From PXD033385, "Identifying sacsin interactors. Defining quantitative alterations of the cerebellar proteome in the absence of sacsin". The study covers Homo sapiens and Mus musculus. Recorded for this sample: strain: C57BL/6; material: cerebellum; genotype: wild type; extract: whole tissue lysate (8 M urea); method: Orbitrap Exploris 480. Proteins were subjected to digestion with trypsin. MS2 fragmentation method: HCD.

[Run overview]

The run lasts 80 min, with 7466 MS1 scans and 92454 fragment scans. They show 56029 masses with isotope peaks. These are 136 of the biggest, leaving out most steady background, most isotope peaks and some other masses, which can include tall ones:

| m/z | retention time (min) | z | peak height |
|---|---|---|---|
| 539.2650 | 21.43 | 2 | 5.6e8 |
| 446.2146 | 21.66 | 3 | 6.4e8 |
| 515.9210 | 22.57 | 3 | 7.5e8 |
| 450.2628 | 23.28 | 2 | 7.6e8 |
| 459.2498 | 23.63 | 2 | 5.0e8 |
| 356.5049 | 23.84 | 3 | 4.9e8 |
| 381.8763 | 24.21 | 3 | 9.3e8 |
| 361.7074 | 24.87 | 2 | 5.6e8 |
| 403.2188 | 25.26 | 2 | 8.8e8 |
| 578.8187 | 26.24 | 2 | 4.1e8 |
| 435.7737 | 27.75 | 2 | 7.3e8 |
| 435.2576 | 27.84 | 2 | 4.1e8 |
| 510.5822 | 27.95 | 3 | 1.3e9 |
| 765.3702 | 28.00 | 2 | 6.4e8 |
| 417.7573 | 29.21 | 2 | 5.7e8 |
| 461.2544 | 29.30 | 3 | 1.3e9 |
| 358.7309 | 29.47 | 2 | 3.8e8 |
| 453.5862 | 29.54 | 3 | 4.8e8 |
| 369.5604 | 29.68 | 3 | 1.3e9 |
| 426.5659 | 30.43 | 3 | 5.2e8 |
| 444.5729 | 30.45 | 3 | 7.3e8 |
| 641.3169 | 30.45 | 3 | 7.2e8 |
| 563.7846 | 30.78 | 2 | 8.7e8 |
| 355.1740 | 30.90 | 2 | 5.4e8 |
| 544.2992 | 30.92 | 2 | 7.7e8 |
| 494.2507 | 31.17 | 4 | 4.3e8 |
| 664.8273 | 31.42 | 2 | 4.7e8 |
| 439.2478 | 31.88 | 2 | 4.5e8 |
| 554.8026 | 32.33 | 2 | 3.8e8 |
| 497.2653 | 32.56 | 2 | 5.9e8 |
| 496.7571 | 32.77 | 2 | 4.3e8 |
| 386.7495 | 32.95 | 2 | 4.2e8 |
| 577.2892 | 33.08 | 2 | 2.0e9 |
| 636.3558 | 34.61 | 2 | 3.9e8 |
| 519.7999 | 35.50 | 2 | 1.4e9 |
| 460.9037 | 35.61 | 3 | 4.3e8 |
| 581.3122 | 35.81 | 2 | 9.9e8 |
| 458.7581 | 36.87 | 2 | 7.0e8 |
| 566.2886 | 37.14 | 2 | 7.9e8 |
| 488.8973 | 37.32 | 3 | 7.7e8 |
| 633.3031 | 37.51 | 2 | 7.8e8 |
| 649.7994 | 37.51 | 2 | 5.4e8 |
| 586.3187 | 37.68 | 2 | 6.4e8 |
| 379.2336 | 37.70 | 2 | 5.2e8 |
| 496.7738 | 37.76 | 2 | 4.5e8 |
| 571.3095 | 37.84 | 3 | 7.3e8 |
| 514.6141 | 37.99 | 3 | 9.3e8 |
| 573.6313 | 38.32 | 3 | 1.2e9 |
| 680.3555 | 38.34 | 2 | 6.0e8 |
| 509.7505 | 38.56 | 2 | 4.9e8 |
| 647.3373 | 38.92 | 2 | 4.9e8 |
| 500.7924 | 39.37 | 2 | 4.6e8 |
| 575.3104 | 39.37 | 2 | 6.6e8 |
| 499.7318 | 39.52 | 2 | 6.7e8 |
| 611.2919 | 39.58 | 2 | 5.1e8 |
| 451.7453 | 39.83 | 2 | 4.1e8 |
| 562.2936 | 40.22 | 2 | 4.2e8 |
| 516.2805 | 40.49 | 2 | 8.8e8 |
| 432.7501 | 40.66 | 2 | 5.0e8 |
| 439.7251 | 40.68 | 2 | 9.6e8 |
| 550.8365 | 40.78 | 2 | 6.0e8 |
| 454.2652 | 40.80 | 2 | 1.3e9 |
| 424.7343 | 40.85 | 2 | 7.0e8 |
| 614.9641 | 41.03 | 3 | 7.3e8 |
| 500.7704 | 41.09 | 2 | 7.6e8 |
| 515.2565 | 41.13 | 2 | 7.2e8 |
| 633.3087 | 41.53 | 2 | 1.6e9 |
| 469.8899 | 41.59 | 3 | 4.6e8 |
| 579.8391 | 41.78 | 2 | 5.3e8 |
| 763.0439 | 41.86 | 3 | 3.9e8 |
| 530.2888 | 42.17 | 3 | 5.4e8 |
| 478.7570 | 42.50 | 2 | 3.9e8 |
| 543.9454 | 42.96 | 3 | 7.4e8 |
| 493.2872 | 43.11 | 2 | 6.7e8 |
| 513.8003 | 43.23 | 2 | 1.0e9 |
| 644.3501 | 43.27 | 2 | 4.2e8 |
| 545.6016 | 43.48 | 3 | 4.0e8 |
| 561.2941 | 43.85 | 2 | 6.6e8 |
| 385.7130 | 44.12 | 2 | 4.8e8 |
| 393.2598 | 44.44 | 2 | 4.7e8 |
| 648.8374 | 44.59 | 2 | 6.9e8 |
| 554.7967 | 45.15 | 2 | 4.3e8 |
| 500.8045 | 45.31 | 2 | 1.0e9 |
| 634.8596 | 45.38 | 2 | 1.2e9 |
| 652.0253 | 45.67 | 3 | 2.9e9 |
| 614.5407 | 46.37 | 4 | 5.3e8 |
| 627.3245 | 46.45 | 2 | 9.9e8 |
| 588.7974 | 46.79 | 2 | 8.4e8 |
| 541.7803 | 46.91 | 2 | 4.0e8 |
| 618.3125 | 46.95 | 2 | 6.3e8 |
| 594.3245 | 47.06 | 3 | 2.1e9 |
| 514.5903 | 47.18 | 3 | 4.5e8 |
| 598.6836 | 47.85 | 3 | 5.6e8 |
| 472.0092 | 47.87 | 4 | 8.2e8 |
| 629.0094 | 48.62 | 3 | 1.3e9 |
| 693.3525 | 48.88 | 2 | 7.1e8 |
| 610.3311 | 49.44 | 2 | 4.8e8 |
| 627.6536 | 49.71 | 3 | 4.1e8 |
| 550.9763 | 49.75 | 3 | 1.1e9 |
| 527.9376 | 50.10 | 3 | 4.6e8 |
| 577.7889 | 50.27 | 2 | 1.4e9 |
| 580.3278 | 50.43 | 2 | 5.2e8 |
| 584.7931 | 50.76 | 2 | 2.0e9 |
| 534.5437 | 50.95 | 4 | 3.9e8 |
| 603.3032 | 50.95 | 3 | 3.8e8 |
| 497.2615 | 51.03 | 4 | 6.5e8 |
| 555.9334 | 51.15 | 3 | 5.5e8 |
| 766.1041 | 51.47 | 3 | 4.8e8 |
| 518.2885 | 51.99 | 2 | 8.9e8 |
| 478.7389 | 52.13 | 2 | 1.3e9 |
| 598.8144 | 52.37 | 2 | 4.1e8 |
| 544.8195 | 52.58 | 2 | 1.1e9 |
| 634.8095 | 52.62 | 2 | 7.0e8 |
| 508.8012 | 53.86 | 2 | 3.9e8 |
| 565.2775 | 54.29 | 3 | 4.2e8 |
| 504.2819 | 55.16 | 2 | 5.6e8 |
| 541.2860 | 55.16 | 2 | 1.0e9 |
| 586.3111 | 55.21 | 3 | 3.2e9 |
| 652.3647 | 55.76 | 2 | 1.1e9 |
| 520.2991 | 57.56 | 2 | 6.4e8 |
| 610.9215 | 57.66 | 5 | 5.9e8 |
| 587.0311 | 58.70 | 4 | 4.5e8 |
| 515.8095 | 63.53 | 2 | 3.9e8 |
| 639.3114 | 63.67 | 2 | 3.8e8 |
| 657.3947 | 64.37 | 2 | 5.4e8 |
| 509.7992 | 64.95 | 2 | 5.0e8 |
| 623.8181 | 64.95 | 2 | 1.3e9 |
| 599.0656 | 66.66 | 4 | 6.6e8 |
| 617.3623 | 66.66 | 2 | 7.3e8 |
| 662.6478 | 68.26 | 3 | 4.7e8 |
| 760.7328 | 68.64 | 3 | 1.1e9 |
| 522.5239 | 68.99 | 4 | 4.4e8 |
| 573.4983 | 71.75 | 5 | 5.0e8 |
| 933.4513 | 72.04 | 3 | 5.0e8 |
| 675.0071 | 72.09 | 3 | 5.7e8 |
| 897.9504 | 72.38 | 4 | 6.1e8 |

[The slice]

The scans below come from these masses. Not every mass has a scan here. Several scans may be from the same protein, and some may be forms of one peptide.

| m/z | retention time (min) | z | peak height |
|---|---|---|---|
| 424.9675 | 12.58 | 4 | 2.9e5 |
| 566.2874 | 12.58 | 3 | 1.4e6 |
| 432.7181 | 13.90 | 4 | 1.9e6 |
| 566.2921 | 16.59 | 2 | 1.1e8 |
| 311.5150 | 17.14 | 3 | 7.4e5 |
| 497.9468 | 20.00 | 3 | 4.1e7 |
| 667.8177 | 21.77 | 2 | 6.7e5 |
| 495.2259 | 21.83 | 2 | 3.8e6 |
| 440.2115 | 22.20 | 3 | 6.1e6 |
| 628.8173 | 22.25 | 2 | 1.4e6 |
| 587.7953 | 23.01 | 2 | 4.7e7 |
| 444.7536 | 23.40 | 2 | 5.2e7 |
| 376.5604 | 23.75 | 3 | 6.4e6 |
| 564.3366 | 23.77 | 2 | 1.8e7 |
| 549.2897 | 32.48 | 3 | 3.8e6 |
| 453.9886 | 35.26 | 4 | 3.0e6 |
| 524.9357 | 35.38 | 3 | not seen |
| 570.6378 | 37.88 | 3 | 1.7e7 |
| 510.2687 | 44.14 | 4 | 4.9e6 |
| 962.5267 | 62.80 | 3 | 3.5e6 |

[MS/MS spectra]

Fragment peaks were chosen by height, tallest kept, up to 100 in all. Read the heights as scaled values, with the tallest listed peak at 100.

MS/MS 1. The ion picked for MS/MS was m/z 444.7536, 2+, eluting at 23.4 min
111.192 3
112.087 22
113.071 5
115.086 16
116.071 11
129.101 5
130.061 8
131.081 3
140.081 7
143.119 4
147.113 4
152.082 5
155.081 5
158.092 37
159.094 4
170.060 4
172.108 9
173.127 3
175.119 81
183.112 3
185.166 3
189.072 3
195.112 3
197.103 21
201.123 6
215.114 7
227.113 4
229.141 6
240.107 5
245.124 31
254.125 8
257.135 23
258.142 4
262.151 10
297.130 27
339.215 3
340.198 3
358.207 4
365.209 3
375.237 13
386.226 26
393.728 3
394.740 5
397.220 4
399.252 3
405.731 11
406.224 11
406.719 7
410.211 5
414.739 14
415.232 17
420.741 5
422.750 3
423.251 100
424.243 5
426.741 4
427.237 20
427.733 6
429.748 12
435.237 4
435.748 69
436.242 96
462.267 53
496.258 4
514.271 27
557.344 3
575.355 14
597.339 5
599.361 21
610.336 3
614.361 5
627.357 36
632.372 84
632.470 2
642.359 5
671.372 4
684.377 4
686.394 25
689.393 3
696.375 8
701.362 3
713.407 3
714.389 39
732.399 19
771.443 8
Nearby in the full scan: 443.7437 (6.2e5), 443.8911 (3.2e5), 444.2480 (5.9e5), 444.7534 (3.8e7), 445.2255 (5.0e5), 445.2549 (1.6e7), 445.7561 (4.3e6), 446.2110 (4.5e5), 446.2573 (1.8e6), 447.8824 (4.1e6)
Rank 1: [Carbamyl]-GRGLSLSR
Confidence: 90%
Source protein: Isoform 4 of Myelin basic protein (Mbp, P04370-4) (or a close relative)
Peak identities: y1 at 175.119; y2 at 262.151; y3 at 375.237; y4 at 462.267; y5 at 575.355; y6 at 632.372; y7++ at 394.740; b2 at 257.135; b4 at 427.237; b5 at 514.271; b6 at 627.357; b7 at 714.389; y1-NH3 at 158.092; y2-NH3 at 245.124; y3-NH3 at 358.207; y5-H2O at 557.344; y6-H2O at 614.361; y7-NH3 at 771.443; y7-NH3++ at 386.226; b2-NH3 at 240.107; b3-NH3 at 297.130; b4-NH3 at 410.211; b5-H2O at 496.258; b6-NH3 at 610.336; b7-H2O at 696.375; a2 at 229.141; a6 at 599.361; a7 at 686.394; precursor-H2O++ at 435.748; precursor-NH3++ at 436.242; int(LS-CO) at 173.127; int(LS-H2O) at 183.112; int(LS) at 201.123; int(GLS) at 258.142; imm R-NH3 at 112.087; y1-NH3 iso1 at 159.094

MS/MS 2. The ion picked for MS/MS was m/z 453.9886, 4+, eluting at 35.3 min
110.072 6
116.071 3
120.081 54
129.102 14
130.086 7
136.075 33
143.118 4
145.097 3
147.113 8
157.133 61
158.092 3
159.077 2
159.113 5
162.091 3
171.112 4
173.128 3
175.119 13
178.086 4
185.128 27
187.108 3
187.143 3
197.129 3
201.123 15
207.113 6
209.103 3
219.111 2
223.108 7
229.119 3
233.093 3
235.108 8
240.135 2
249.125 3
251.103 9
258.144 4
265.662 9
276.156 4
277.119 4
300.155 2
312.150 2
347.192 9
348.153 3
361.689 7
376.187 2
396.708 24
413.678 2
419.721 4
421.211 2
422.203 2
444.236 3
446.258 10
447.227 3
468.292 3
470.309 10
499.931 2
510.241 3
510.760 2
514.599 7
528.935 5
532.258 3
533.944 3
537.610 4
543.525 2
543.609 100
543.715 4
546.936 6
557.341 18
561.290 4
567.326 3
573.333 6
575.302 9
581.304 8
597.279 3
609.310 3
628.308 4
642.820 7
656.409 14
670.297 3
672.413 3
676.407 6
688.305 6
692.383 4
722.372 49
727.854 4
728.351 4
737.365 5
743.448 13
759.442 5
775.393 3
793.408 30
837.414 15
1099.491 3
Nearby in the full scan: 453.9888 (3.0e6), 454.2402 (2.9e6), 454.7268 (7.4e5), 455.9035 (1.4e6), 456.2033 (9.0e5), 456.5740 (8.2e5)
Rank 1: AISTRYTLDFDRAQR
Confidence: 99%
Source protein: Aggrecan core protein (Acan, Q61282)
Peak identities: y1 at 175.119; y4++ at 265.662; y6++ at 396.708; y8++ at 510.760; y9++ at 561.290; y10++ at 642.820; y12+++ at 514.599; y13+++ at 543.609; y14+++ at 581.304; b2 at 185.128; y1-NH3 at 158.092; y5-NH3 at 628.308; y6-NH3 at 775.393; a2 at 157.133; int(IS-CO) at 173.128; int(IS) at 201.123; int(LD) at 229.119; int(LDF) at 376.187; imm F at 120.081; imm Y at 136.075

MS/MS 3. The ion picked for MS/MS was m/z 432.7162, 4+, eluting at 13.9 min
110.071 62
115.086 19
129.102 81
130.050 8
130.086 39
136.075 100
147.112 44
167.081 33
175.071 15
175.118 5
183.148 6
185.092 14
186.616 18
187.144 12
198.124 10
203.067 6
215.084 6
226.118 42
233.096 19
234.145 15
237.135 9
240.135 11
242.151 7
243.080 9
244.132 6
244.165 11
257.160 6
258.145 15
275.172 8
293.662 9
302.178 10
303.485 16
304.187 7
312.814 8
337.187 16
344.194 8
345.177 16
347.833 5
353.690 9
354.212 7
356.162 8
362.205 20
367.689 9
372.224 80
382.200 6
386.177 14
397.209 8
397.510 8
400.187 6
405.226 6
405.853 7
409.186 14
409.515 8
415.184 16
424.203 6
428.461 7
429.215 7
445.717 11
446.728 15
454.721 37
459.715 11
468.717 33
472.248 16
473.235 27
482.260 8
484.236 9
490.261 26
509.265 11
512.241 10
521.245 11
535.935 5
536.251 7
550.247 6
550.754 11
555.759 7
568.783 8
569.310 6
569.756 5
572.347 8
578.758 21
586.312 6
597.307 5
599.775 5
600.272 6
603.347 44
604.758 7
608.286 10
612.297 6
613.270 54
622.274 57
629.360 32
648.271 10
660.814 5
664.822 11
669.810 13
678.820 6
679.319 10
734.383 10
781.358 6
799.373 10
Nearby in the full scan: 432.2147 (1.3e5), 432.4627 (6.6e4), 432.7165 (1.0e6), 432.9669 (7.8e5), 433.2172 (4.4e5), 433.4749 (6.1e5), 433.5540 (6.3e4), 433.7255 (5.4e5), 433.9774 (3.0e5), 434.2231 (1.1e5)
Rank 1: DSHTRTTHYGSLPQK
Confidence: 99%
Source protein: Isoform 4 of Myelin basic protein (Mbp, P04370-4) (or a close relative)
Peak identities: y1 at 147.112; y2 at 275.172; y3 at 372.224; y3++ at 186.616; y5 at 572.347; y6 at 629.360; y13+++ at 509.265; y13++++ at 382.200; b2 at 203.067; b7 at 799.373; b7++ at 400.187; b8++ at 468.717; b8+++ at 312.814; b9++ at 550.247; b10++ at 578.758; b10+++ at 386.177; b11++ at 622.274; b11+++ at 415.184; b12++ at 678.820; y1-H2O at 129.102; y1-NH3 at 130.086; y2-H2O at 257.160; y2-NH3 at 258.145; y3-H2O at 354.212; b7-H2O at 781.358; b8-H2O++ at 459.715; b10-H2O++ at 569.756; b11-H2O++ at 613.270; b12-H2O++ at 669.810; a2 at 175.071; precursor-NH3++++ at 428.461; int(PQ-CO) at 198.124; int(PQ) at 226.118; imm H at 110.071; imm Y at 136.075; b12++ iso1 at 679.319

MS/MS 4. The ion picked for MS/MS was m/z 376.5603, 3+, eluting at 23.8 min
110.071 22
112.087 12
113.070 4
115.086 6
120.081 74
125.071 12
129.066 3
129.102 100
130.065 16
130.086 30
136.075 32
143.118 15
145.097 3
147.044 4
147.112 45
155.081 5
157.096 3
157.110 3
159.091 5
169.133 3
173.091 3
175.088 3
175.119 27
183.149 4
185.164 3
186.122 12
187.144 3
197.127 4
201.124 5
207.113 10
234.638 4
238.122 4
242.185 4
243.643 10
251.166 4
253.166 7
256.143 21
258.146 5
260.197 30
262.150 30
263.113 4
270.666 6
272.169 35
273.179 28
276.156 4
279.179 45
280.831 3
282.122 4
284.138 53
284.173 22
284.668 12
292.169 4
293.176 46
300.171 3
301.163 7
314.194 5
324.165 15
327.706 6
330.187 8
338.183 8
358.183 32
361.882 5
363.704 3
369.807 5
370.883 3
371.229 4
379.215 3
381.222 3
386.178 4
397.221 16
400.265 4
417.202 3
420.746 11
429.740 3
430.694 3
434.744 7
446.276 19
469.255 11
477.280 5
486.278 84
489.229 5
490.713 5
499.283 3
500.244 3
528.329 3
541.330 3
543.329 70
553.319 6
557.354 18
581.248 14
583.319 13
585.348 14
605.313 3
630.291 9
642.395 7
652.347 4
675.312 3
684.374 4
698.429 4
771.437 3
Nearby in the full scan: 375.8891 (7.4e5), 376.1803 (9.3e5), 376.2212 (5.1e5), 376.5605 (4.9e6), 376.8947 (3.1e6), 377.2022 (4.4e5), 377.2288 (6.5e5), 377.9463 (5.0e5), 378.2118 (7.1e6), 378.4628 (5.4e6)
Rank 1: RGSGKVPWLK
Confidence: 99%
Source protein: Isoform 4 of Myelin basic protein (Mbp, P04370-4) (or a close relative)
Peak identities: y1 at 147.112; y2 at 260.197; y3 at 446.276; y4 at 543.329; y4++ at 272.169; y5 at 642.395; b3 at 301.163; b4 at 358.183; b5 at 486.278; b5++ at 243.643; b6 at 585.348; b6++ at 293.176; b8++ at 434.744; y1-H2O at 129.102; y1-NH3 at 130.086; y2-H2O at 242.185; y9-H2O++ at 477.280; b3-NH3 at 284.138; b5-NH3 at 469.255; b5-H2O++ at 234.638; b6-H2O++ at 284.173; a4 at 330.187; a6 at 557.354; precursor-NH3+++ at 370.883; int(VP-CO) at 169.133; int(GK) at 186.122; int(VP) at 197.127; int(WL) at 300.171; int(PWL) at 397.221; imm R-NH3 at 112.087; imm W at 159.091

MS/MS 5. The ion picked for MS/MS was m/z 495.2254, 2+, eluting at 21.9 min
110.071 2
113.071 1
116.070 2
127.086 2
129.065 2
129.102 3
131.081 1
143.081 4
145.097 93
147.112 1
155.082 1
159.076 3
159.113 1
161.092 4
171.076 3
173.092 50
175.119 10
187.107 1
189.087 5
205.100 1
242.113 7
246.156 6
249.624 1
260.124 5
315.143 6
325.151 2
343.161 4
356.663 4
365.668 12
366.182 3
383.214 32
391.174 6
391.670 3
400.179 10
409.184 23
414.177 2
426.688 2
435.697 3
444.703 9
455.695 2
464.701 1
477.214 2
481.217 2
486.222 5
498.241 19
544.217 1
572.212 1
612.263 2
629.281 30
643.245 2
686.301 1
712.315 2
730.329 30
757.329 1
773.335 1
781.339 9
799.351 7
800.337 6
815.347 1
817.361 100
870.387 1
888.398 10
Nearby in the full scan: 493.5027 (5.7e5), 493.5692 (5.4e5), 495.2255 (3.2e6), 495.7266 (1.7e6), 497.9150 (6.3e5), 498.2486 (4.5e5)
Rank 1: TASTMDHAR
Confidence: 99%
Source protein: Isoform 4 of Myelin basic protein (Mbp, P04370-4) (or a close relative)
Peak identities: y1 at 175.119; y2 at 246.156; y3 at 383.214; y4 at 498.241; y4++ at 249.624; y5 at 629.281; y5++ at 315.143; y6 at 730.329; y6++ at 365.668; y7 at 817.361; y7++ at 409.184; y8 at 888.398; y8++ at 444.703; b2 at 173.092; b3 at 260.124; y4-NH3 at 481.217; y6-H2O at 712.315; y6-H2O++ at 356.663; y7-H2O at 799.351; y7-NH3 at 800.337; y7-H2O++ at 400.179; y8-H2O at 870.387; y8-H2O++ at 435.697; b2-H2O at 155.082; b3-H2O at 242.113; b4-H2O at 343.161; a2 at 145.097; precursor-H2O++ at 486.222; int(AS-CO) at 131.081; int(AS) at 159.076; int(ST-CO) at 161.092; int(ST-H2O) at 171.076; int(ST) at 189.087; imm H at 110.071

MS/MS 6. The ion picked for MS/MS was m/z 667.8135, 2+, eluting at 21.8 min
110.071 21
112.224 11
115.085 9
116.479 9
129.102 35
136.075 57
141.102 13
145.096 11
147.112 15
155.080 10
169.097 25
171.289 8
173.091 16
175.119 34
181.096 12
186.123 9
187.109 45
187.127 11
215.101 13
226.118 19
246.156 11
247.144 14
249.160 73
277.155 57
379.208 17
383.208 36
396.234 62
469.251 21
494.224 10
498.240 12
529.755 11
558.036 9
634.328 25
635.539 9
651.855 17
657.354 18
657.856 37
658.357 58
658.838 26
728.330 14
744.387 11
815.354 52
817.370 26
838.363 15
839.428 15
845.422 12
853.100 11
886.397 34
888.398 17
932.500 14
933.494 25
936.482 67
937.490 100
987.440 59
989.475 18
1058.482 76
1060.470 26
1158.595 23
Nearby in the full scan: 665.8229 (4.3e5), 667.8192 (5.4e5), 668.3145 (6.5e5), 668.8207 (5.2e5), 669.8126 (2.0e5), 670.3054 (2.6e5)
Relative to scan 5, the neutral mass is about 345.18 Da heavier. The peaks in common include scan 5's y1, y2, y3 and y4.
Rank 1: YLATAST[Dehydrated]M[Oxidation]DHAR
Confidence: 80%
Runners-up: YLATAS[Dehydrated]TM[Oxidation]DHAR, 5%
The site of the modification is ambiguous.
Source protein: Isoform 4 of Myelin basic protein (Mbp, P04370-4) (or a close relative)
Peak identities, assuming the first: y1 at 175.119; y2 at 246.156; y3 at 383.208; y4 at 498.240; y7 at 815.354; y8 at 886.397; y9 at 987.440; y9++ at 494.224; y10 at 1058.482; b2 at 277.155; a2 at 249.160; imm H at 110.071; imm Y at 136.075

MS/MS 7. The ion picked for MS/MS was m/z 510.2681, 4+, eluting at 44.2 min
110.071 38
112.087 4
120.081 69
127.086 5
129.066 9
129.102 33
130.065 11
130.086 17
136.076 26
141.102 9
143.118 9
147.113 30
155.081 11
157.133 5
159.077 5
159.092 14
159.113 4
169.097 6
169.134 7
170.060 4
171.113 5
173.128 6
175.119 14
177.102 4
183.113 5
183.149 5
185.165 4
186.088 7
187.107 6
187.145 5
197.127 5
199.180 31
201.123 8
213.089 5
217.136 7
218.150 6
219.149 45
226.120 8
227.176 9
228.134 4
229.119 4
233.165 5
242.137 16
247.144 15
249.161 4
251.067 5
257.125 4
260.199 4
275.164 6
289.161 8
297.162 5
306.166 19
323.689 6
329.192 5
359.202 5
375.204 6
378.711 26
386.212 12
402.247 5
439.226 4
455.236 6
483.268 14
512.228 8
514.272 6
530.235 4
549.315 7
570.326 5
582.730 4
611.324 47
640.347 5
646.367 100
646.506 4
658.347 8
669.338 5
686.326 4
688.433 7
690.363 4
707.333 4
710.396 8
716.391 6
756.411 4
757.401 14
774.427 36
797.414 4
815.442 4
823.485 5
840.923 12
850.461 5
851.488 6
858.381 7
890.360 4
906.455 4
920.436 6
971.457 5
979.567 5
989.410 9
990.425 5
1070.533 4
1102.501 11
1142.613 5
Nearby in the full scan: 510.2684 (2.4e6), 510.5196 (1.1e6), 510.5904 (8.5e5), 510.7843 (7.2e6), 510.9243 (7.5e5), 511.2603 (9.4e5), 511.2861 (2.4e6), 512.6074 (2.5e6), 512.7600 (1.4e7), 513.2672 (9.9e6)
Rank 1: LLMSDAQHYGVIVPHTTR
Confidence: 99%
Source protein: MAGUK p55 subfamily member 7 (Mpp7, Q8BVD5)
Peak identities: y1 at 175.119; y4 at 514.272; y5 at 611.324; y5++ at 306.166; y6 at 710.396; y7 at 823.485; y7+++ at 275.164; y9 at 979.567; y11++ at 640.347; y14++ at 797.414; y15++ at 840.923; y16++ at 906.455; b2 at 227.176; y3-H2O at 359.202; y5-H2O++ at 297.162; a2 at 199.180; imm H at 110.071; imm R-NH3 at 112.087; imm Y at 136.076

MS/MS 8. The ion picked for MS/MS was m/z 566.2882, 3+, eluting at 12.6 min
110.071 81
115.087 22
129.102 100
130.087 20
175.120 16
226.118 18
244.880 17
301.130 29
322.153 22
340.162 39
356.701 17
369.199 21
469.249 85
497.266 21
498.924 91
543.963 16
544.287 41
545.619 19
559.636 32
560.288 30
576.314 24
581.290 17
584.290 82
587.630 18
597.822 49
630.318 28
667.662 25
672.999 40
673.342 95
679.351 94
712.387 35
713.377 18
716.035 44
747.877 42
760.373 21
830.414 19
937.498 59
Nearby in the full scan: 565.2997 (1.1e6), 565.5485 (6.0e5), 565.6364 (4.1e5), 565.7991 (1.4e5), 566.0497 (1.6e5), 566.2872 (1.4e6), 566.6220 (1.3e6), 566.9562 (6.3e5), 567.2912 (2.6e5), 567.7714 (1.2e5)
Rank 1: TTHYGSLPQKSQHGR
Confidence: 99%
Source protein: Isoform 4 of Myelin basic protein (Mbp, P04370-4) (or a close relative)
Peak identities: y1 at 175.120; y3 at 369.199; y4 at 497.266; y5 at 584.290; y6 at 712.387; y6++ at 356.701; y8 at 937.498; y8++ at 469.249; y11++ at 597.822; y12++ at 679.351; y13++ at 747.877; y13+++ at 498.924; b3 at 340.162; b7 at 760.373; b3-H2O at 322.153; precursor-H2O+++ at 560.288; int(PQ) at 226.118; int(HY) at 301.130; imm H at 110.071

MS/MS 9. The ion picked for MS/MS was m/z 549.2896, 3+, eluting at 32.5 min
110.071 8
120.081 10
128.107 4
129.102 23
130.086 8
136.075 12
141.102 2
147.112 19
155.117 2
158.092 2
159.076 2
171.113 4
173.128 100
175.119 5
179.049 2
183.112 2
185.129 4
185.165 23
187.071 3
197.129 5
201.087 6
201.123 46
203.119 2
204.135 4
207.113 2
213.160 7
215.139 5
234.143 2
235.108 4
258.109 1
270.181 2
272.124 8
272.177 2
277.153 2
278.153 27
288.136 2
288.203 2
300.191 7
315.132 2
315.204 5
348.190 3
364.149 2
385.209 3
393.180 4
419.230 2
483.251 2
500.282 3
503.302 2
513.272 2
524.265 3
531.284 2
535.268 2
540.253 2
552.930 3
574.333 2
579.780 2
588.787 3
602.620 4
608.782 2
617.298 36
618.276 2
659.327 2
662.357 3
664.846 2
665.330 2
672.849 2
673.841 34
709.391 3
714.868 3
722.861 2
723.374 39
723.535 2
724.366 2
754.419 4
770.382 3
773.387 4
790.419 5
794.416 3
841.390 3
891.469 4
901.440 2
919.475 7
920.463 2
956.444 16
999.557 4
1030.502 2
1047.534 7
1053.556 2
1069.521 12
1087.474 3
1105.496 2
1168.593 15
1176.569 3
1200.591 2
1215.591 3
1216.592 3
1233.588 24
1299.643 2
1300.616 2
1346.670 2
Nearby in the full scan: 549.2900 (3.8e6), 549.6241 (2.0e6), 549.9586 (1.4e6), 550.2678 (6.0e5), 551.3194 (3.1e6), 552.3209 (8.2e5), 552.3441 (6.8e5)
Rank 1: TVVIGEQEQRIDMK
Confidence: 99%
Source protein: Protein prune homolog 2 (Prune2, Q52KR3)
Peak identities: y1 at 147.112; y2 at 278.153; y3 at 393.180; y6 at 790.419; y8 at 1047.534; y8++ at 524.265; y9 at 1176.569; y9++ at 588.787; y10 at 1233.588; y10++ at 617.298; y11 at 1346.670; y11++ at 673.841; y12++ at 723.374; b2 at 201.123; b3 at 300.191; y1-H2O at 129.102; y1-NH3 at 130.086; y8-NH3 at 1030.502; y9-H2O++ at 579.780; y10-NH3++ at 608.782; y11-NH3++ at 665.330; b2-H2O at 183.112; b7-H2O at 709.391; a2 at 173.128; int(GE-CO) at 159.076; int(IG) at 171.113; int(VI-CO) at 185.165; int(GE) at 187.071; int(VI) at 213.160; int(EQ) at 258.109; int(VIG) at 270.181; int(GEQ) at 315.132

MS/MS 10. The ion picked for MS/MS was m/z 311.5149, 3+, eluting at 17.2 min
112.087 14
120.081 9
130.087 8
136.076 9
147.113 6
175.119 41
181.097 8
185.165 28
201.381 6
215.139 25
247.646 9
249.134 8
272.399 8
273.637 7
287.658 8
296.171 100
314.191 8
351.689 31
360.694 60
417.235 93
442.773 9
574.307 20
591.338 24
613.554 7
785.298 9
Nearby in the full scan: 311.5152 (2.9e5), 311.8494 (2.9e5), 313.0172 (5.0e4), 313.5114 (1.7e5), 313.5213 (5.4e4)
Rank 1: VIEPYRR
Confidence: 99%
Source protein: Protein prune homolog 2 (Prune2, Q52KR3)
Peak identities: y1 at 175.119; y3++ at 247.646; y4 at 591.338; y4++ at 296.171; y5++ at 360.694; y6++ at 417.235; y2-NH3 at 314.191; y4-NH3 at 574.307; y4-NH3++ at 287.658; y5-H2O++ at 351.689; a2 at 185.165; imm R-NH3 at 112.087; imm Y at 136.076

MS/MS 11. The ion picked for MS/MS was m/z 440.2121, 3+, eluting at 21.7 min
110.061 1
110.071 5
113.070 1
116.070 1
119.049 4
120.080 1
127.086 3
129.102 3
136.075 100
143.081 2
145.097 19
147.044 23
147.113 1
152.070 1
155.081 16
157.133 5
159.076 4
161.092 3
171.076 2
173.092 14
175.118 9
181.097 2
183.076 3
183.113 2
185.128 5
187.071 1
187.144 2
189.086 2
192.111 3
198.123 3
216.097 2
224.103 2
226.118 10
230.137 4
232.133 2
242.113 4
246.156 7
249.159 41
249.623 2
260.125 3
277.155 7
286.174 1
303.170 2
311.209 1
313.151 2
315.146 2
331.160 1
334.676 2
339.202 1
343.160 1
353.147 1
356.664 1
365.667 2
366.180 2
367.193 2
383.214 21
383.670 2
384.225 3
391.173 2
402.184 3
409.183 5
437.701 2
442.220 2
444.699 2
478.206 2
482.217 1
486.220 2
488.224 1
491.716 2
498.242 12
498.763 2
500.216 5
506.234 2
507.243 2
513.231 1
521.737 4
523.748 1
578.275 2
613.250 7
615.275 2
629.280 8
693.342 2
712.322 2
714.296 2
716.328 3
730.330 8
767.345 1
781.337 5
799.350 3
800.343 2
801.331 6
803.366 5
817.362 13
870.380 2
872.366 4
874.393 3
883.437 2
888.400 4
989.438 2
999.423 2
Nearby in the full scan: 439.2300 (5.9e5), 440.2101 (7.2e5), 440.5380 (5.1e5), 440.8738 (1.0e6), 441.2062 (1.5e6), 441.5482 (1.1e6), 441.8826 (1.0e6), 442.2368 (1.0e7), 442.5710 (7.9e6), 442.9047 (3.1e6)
Against scan 5, this peptide measures about 329.18 Da heavier. Recurring here: scan 5's y5, y5++, y6, y6++, y7, y7++, y8 and y8++.
Rank 1: YLAT[Dehydrated]ASTMDHAR
Confidence: 90%
Source protein: Isoform 4 of Myelin basic protein (Mbp, P04370-4) (or a close relative)
Peak identities: y1 at 175.118; y2 at 246.156; y3 at 383.214; y3++ at 192.111; y4 at 498.242; y4++ at 249.623; y5 at 629.280; y5++ at 315.146; y6 at 730.330; y6++ at 365.667; y7 at 817.362; y7++ at 409.183; y8 at 888.400; y8++ at 444.699; y9++ at 486.220; y10++ at 521.737; y11++ at 578.275; b2 at 277.155; y6-H2O at 712.322; y6-H2O++ at 356.664; y7-H2O at 799.350; y7-NH3 at 800.343; y8-H2O at 870.380; y10-NH3++ at 513.231; b8-H2O at 803.366; a2 at 249.159; int(AT[Dehydrated]-CO) at 127.086; int(AT[Dehydrated]) at 155.081; int(LA-CO) at 157.133; int(AS) at 159.076; int(ST-CO) at 161.092; int(ST-H2O) at 171.076; int(LA) at 185.128; int(ST) at 189.086; int(T[Dehydrated]AS-H2O) at 224.103; int(AT[Dehydrated]A) at 226.118; int(T[Dehydrated]AS) at 242.113; int(AST) at 260.125; int(AT[Dehydrated]AS) at 313.151; int(LAT[Dehydrated]A) at 339.202; int(T[Dehydrated]AST) at 343.160; imm H at 110.071; imm Y at 136.075

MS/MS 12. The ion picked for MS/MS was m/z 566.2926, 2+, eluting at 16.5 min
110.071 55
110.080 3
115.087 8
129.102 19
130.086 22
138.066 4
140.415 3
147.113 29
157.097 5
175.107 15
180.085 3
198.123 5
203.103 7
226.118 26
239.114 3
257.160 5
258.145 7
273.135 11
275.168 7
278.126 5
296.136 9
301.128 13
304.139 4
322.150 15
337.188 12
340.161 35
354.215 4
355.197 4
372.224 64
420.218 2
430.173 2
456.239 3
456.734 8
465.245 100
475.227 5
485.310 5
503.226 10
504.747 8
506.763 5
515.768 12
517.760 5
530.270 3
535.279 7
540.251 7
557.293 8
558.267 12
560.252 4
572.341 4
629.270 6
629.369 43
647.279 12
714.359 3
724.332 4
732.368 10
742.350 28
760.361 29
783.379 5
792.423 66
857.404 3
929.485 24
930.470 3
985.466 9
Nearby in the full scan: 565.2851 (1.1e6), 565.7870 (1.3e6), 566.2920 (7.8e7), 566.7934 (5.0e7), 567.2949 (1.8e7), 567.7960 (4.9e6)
Compared with scan 8, this peptide measures about 565.27 Da lighter. Shared peaks include that scan's b3 and b7. Moved by the same mass, divided by the ion's charge: scan 8's y6 to 147.113 (y1 here), y8 to 372.224 (y3 here), y13++ to 465.245 (y8++ here).
Rank 1: TTHYGSLPQK
Confidence: 99%
Source protein: Isoform 4 of Myelin basic protein (Mbp, P04370-4) (or a close relative)
Peak identities: y1 at 147.113; y2 at 275.168; y3 at 372.224; y4 at 485.310; y5 at 572.341; y6 at 629.369; y7 at 792.423; y8 at 929.485; y8++ at 465.245; y9++ at 515.768; b2 at 203.103; b3 at 340.161; b4 at 503.226; b5 at 560.252; b6 at 647.279; b7 at 760.361; b8 at 857.404; b9 at 985.466; y1-H2O at 129.102; y1-NH3 at 130.086; y2-H2O at 257.160; y2-NH3 at 258.145; y3-H2O at 354.215; y3-NH3 at 355.197; y8-H2O++ at 456.239; y8-NH3++ at 456.734; y9-H2O++ at 506.763; b3-H2O at 322.150; b6-H2O at 629.270; b7-H2O at 742.350; a2 at 175.107; a4 at 475.227; a7 at 732.368; precursor-H2O++ at 557.293; int(PQ-CO) at 198.123; int(PQ) at 226.118; int(TH) at 239.114; int(HY-CO) at 273.135; int(HY) at 301.128; imm H at 110.071

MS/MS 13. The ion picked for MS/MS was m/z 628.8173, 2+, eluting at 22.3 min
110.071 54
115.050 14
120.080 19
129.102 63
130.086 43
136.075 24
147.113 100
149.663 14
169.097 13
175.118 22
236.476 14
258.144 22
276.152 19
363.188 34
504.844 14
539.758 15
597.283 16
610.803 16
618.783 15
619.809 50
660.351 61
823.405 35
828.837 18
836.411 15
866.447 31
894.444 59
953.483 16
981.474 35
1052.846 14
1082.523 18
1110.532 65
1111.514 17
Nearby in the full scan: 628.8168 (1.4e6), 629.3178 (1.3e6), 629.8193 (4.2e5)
Rank 1: RQFVEYASEK
Confidence: 99%
Source protein: Mitofusin-2 (Mfn2, Q80U63)
Peak identities: y1 at 147.113; y2 at 276.152; y3 at 363.188; y5 at 597.283; b5 at 660.351; b6 at 823.405; b7 at 894.444; b8 at 981.474; b9 at 1110.532; y1-H2O at 129.102; y1-NH3 at 130.086; y2-H2O at 258.144; y9-H2O at 1082.523; a7 at 866.447; a8 at 953.483; precursor-H2O++ at 619.809; imm F at 120.080; imm Y at 136.075

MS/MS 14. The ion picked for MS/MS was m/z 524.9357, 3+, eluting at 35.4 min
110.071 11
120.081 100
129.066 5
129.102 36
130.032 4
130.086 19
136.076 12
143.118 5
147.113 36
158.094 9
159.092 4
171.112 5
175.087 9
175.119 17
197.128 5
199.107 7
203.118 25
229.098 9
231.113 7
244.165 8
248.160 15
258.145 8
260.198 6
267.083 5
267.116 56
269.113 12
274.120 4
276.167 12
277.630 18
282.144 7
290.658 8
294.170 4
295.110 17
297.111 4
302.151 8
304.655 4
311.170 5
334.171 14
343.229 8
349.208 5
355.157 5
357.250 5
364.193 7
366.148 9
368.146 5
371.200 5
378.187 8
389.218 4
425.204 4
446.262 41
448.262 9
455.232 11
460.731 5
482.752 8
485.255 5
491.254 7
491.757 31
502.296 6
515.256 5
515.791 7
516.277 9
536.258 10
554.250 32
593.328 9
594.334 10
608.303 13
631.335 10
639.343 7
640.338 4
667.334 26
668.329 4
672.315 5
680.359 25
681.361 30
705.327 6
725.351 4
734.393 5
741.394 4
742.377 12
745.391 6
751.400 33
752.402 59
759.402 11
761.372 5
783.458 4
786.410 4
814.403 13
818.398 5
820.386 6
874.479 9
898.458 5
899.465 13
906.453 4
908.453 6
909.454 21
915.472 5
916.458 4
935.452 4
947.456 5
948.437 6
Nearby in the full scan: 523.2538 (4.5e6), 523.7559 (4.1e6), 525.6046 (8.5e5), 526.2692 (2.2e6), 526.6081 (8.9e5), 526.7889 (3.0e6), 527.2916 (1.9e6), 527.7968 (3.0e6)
Rank 1: RHMELFQELNQK
Confidence: 99%
Source protein: Adhesion G protein-coupled receptor B3 (Adgrb3, Q80ZF8)
Peak identities: y1 at 147.113; y3 at 389.218; y4 at 502.296; y5 at 631.335; y6 at 759.402; y7 at 906.453; b2 at 294.170; b3 at 425.204; b4 at 554.250; b4++ at 277.630; b5 at 667.334; b5++ at 334.171; b6 at 814.403; b8++ at 536.258; y1-H2O at 129.102; y1-NH3 at 130.086; y2-NH3 at 258.145; y6-H2O at 741.394; y6-NH3 at 742.377; y6-H2O++ at 371.200; b4-NH3++ at 269.113; b11-NH3++ at 705.327; a5 at 639.343; a6 at 786.410; imm H at 110.071; imm F at 120.081

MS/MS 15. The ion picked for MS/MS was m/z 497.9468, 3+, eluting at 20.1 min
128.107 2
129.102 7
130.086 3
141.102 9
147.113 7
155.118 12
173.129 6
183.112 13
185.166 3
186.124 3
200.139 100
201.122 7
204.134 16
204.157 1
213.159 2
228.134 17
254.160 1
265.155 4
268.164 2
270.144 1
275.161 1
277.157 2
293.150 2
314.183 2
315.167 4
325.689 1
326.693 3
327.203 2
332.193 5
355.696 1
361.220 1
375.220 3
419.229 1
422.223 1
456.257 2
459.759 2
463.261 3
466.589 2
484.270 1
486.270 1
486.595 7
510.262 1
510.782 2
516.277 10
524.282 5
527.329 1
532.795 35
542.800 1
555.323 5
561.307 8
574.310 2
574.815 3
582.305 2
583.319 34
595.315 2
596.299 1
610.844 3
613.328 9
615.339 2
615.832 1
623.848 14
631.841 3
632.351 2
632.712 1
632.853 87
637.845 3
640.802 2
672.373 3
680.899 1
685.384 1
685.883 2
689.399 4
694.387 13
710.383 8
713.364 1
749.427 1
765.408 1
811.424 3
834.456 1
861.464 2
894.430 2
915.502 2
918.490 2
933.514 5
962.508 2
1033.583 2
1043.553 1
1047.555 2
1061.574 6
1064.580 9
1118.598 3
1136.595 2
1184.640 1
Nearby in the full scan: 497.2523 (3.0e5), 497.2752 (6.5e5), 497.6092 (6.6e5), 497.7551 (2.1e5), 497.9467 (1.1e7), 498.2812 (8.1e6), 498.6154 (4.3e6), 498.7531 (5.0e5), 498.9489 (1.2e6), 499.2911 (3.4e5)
Rank 1: NIVTPRTPPPSQGK
Confidence: 99%
Source protein: Isoform 4 of Myelin basic protein (Mbp, P04370-4) (or a close relative)
Peak identities: y1 at 147.113; y2 at 204.134; y3 at 332.193; y5 at 516.277; y6 at 613.328; y7 at 710.383; y7++ at 355.696; y8 at 811.424; y9++ at 484.270; y10 at 1064.580; y10++ at 532.795; y11++ at 583.319; y12++ at 632.853; y13++ at 689.399; b2 at 228.134; b3 at 327.203; y1-H2O at 129.102; y1-NH3 at 130.086; y2-H2O at 186.124; y3-H2O at 314.183; y3-NH3 at 315.167; y6-H2O at 595.315; y6-NH3 at 596.299; y10-NH3 at 1047.555; y10-NH3++ at 524.282; y11-H2O++ at 574.310; y12-H2O++ at 623.848; a2 at 200.139; int(VT-CO) at 173.129; int(VT-H2O) at 183.112; int(IV-CO) at 185.166; int(VT) at 201.122; int(IV) at 213.159; int(PR) at 254.160; int(TPRT) at 456.257; y11-H2O++ iso1 at 574.815

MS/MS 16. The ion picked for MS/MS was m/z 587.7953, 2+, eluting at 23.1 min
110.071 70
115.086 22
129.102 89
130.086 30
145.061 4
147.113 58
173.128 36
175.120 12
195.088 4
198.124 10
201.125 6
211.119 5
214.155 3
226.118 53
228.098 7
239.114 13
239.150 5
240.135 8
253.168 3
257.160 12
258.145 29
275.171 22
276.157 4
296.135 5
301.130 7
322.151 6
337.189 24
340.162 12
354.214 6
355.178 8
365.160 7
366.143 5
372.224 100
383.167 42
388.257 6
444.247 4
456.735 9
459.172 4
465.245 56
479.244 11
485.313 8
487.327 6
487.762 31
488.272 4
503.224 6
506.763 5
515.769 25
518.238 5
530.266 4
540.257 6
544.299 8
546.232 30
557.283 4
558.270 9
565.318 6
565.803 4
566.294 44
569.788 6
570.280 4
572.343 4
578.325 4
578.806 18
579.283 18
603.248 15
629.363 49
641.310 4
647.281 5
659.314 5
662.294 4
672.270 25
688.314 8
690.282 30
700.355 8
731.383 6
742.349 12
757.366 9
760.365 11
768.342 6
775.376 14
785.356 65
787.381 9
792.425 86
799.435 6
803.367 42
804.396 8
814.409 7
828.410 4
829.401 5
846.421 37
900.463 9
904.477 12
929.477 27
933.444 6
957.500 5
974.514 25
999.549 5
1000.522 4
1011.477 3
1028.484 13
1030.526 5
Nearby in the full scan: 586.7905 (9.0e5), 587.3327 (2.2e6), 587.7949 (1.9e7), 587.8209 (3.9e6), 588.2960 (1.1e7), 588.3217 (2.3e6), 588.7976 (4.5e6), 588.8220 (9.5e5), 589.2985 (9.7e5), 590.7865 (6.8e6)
Relative to scan 12, the neutral mass is about 43.01 Da heavier. The peaks in common include that scan's y3, y4, y5, y6, y7, y8, y8++ and y9++. Moved by the same mass: scan 12's b3 to 383.167, b4 to 546.232, b5 to 603.248, b6 to 690.282, b7 to 803.367.
Rank 1: [Carbamyl]-TTHYGSLPQK
Confidence: 90%
Source protein: Isoform 4 of Myelin basic protein (Mbp, P04370-4) (or a close relative)
Peak identities: y1 at 147.113; y2 at 275.171; y3 at 372.224; y4 at 485.313; y5 at 572.343; y6 at 629.363; y7 at 792.425; y8 at 929.477; y8++ at 465.245; y9 at 1030.526; y9++ at 515.769; b1 at 145.061; b3 at 383.167; b4 at 546.232; b5 at 603.248; b6 at 690.282; b7 at 803.367; b9 at 1028.484; y1-H2O at 129.102; y1-NH3 at 130.086; y2-H2O at 257.160; y2-NH3 at 258.145; y3-H2O at 354.214; y8-NH3++ at 456.735; y9-H2O++ at 506.763; b2-H2O at 228.098; b3-H2O at 365.160; b6-H2O at 672.270; b7-H2O at 785.356; a4 at 518.238; a7 at 775.376; precursor-NH3++ at 579.283; int(SL-CO) at 173.128; int(PQ-CO) at 198.124; int(SL) at 201.125; int(TH-CO) at 211.119; int(PQ) at 226.118; int(TH) at 239.114; int(HY) at 301.130; imm H at 110.071

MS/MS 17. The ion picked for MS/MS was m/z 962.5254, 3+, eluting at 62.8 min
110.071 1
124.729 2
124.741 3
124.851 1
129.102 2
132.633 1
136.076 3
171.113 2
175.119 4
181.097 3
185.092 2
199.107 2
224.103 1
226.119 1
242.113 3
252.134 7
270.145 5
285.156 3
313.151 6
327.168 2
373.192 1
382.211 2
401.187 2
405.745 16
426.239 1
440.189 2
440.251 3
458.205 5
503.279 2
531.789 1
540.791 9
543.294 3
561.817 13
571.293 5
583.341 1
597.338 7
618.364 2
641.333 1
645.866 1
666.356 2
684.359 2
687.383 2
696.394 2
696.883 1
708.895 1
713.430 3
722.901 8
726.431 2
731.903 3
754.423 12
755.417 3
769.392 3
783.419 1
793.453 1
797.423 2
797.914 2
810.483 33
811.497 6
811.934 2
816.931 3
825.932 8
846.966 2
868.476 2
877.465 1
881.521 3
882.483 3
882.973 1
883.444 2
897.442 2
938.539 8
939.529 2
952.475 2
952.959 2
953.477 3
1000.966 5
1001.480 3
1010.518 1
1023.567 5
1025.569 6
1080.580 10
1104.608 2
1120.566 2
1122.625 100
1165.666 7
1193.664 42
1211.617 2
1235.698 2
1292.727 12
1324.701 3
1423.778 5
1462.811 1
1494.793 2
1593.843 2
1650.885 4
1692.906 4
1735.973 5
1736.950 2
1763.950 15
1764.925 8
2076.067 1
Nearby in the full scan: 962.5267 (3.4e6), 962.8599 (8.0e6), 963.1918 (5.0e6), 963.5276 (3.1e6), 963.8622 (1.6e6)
Rank 1: RPASTAGLPTAGLPTAMGLPSGAPPGVATIR
Confidence: 98%
Source protein: Protein MTSS 2 (Mtss2, Q6P9S0)
Peak identities: y1 at 175.119; y7 at 713.430; y8 at 810.483; y8++ at 405.745; y9 at 881.521; y10 at 938.539; y11 at 1025.569; y12 at 1122.625; y12++ at 561.817; y13 at 1235.698; y13++ at 618.364; y14 at 1292.727; y15 at 1423.778; y16 at 1494.793; y18 at 1692.906; y18++ at 846.966; b7 at 641.333; b8 at 754.423; b9++ at 426.239; b11 at 1023.567; b12 at 1080.580; b12++ at 540.791; b13 at 1193.664; b13++ at 597.338; b14++ at 645.866; b15++ at 696.394; b16 at 1462.811; b16++ at 731.903; b17 at 1593.843; b17++ at 797.423; b18 at 1650.885; b18++ at 825.932; b19 at 1763.950; b19++ at 882.483; b23 at 2076.067; y8-NH3 at 793.453; y12-H2O at 1104.608; b11-H2O++ at 503.279; b12-H2O++ at 531.789; b15-H2O++ at 687.383; b16-H2O++ at 722.901; b18-H2O++ at 816.931; a8 at 726.431; a13 at 1165.666; int(GL) at 171.113; int(PT-H2O) at 181.097; int(PS) at 185.092; int(PT) at 199.107; int(PSG-H2O) at 224.103; int(GAP) at 226.119; int(PSG) at 242.113; int(PPG) at 252.134; int(PTA) at 270.145; int(PSGA) at 313.151; int(PTAG) at 327.168; int(AMGL) at 373.192; int(PTAM) at 401.187; int(PTAGL) at 440.251; int(PTAMG) at 458.205; int(PTAMGL) at 571.293

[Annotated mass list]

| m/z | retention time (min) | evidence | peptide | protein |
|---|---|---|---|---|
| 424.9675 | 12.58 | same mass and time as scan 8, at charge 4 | TTHYGSLPQKSQHGR | Mbp (or a close relative) |
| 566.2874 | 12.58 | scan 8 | TTHYGSLPQKSQHGR | Mbp (or a close relative) |
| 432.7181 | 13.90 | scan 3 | DSHTRTTHYGSLPQK | Mbp (or a close relative) |
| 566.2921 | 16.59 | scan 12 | TTHYGSLPQK | Mbp (or a close relative) |
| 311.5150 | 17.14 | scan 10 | VIEPYRR | Prune2 |
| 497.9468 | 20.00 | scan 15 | NIVTPRTPPPSQGK | Mbp (or a close relative) |
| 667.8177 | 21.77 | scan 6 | YLATAST[Dehydrated]M[Oxidation]DHAR (site uncertain) | Mbp (or a close relative) |
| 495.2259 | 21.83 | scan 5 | TASTMDHAR | Mbp (or a close relative) |
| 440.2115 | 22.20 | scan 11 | YLAT[Dehydrated]ASTMDHAR | Mbp (or a close relative) |
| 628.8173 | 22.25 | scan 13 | RQFVEYASEK | Mfn2 |
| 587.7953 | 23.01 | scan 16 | [Carbamyl]-TTHYGSLPQK | Mbp (or a close relative) |
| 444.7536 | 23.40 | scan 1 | [Carbamyl]-GRGLSLSR | Mbp (or a close relative) |
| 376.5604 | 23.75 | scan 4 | RGSGKVPWLK | Mbp (or a close relative) |
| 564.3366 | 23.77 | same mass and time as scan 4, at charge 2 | RGSGKVPWLK | Mbp (or a close relative) |
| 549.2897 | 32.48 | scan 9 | TVVIGEQEQRIDMK | Prune2 |
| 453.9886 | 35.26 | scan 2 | AISTRYTLDFDRAQR | Acan |
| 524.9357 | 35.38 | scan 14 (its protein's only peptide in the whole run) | RHMELFQELNQK | Adgrb3 (rests on one peptide) |
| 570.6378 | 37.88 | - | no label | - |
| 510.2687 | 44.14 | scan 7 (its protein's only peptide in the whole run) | LLMSDAQHYGVIVPHTTR | Mpp7 (rests on one peptide) |
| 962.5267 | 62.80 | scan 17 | RPASTAGLPTAGLPTAMGLPSGAPPGVATIR | Mtss2 |

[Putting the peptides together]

- Scans 1, 3, 4, 5, 6, 8, 11, 12, 15 and 16: 8 peptides of Isoform 4 of Myelin basic protein (Mbp, P04370-4). These scans cover residues 13-24, 53-62, 84-103 and 116-137 of its 195 residues. Each could also come from a close relative.
- Scans 9 and 10: 2 peptides of Protein prune homolog 2 (Prune2, Q52KR3). These scans cover residues 2868-2888 of its 3084 residues.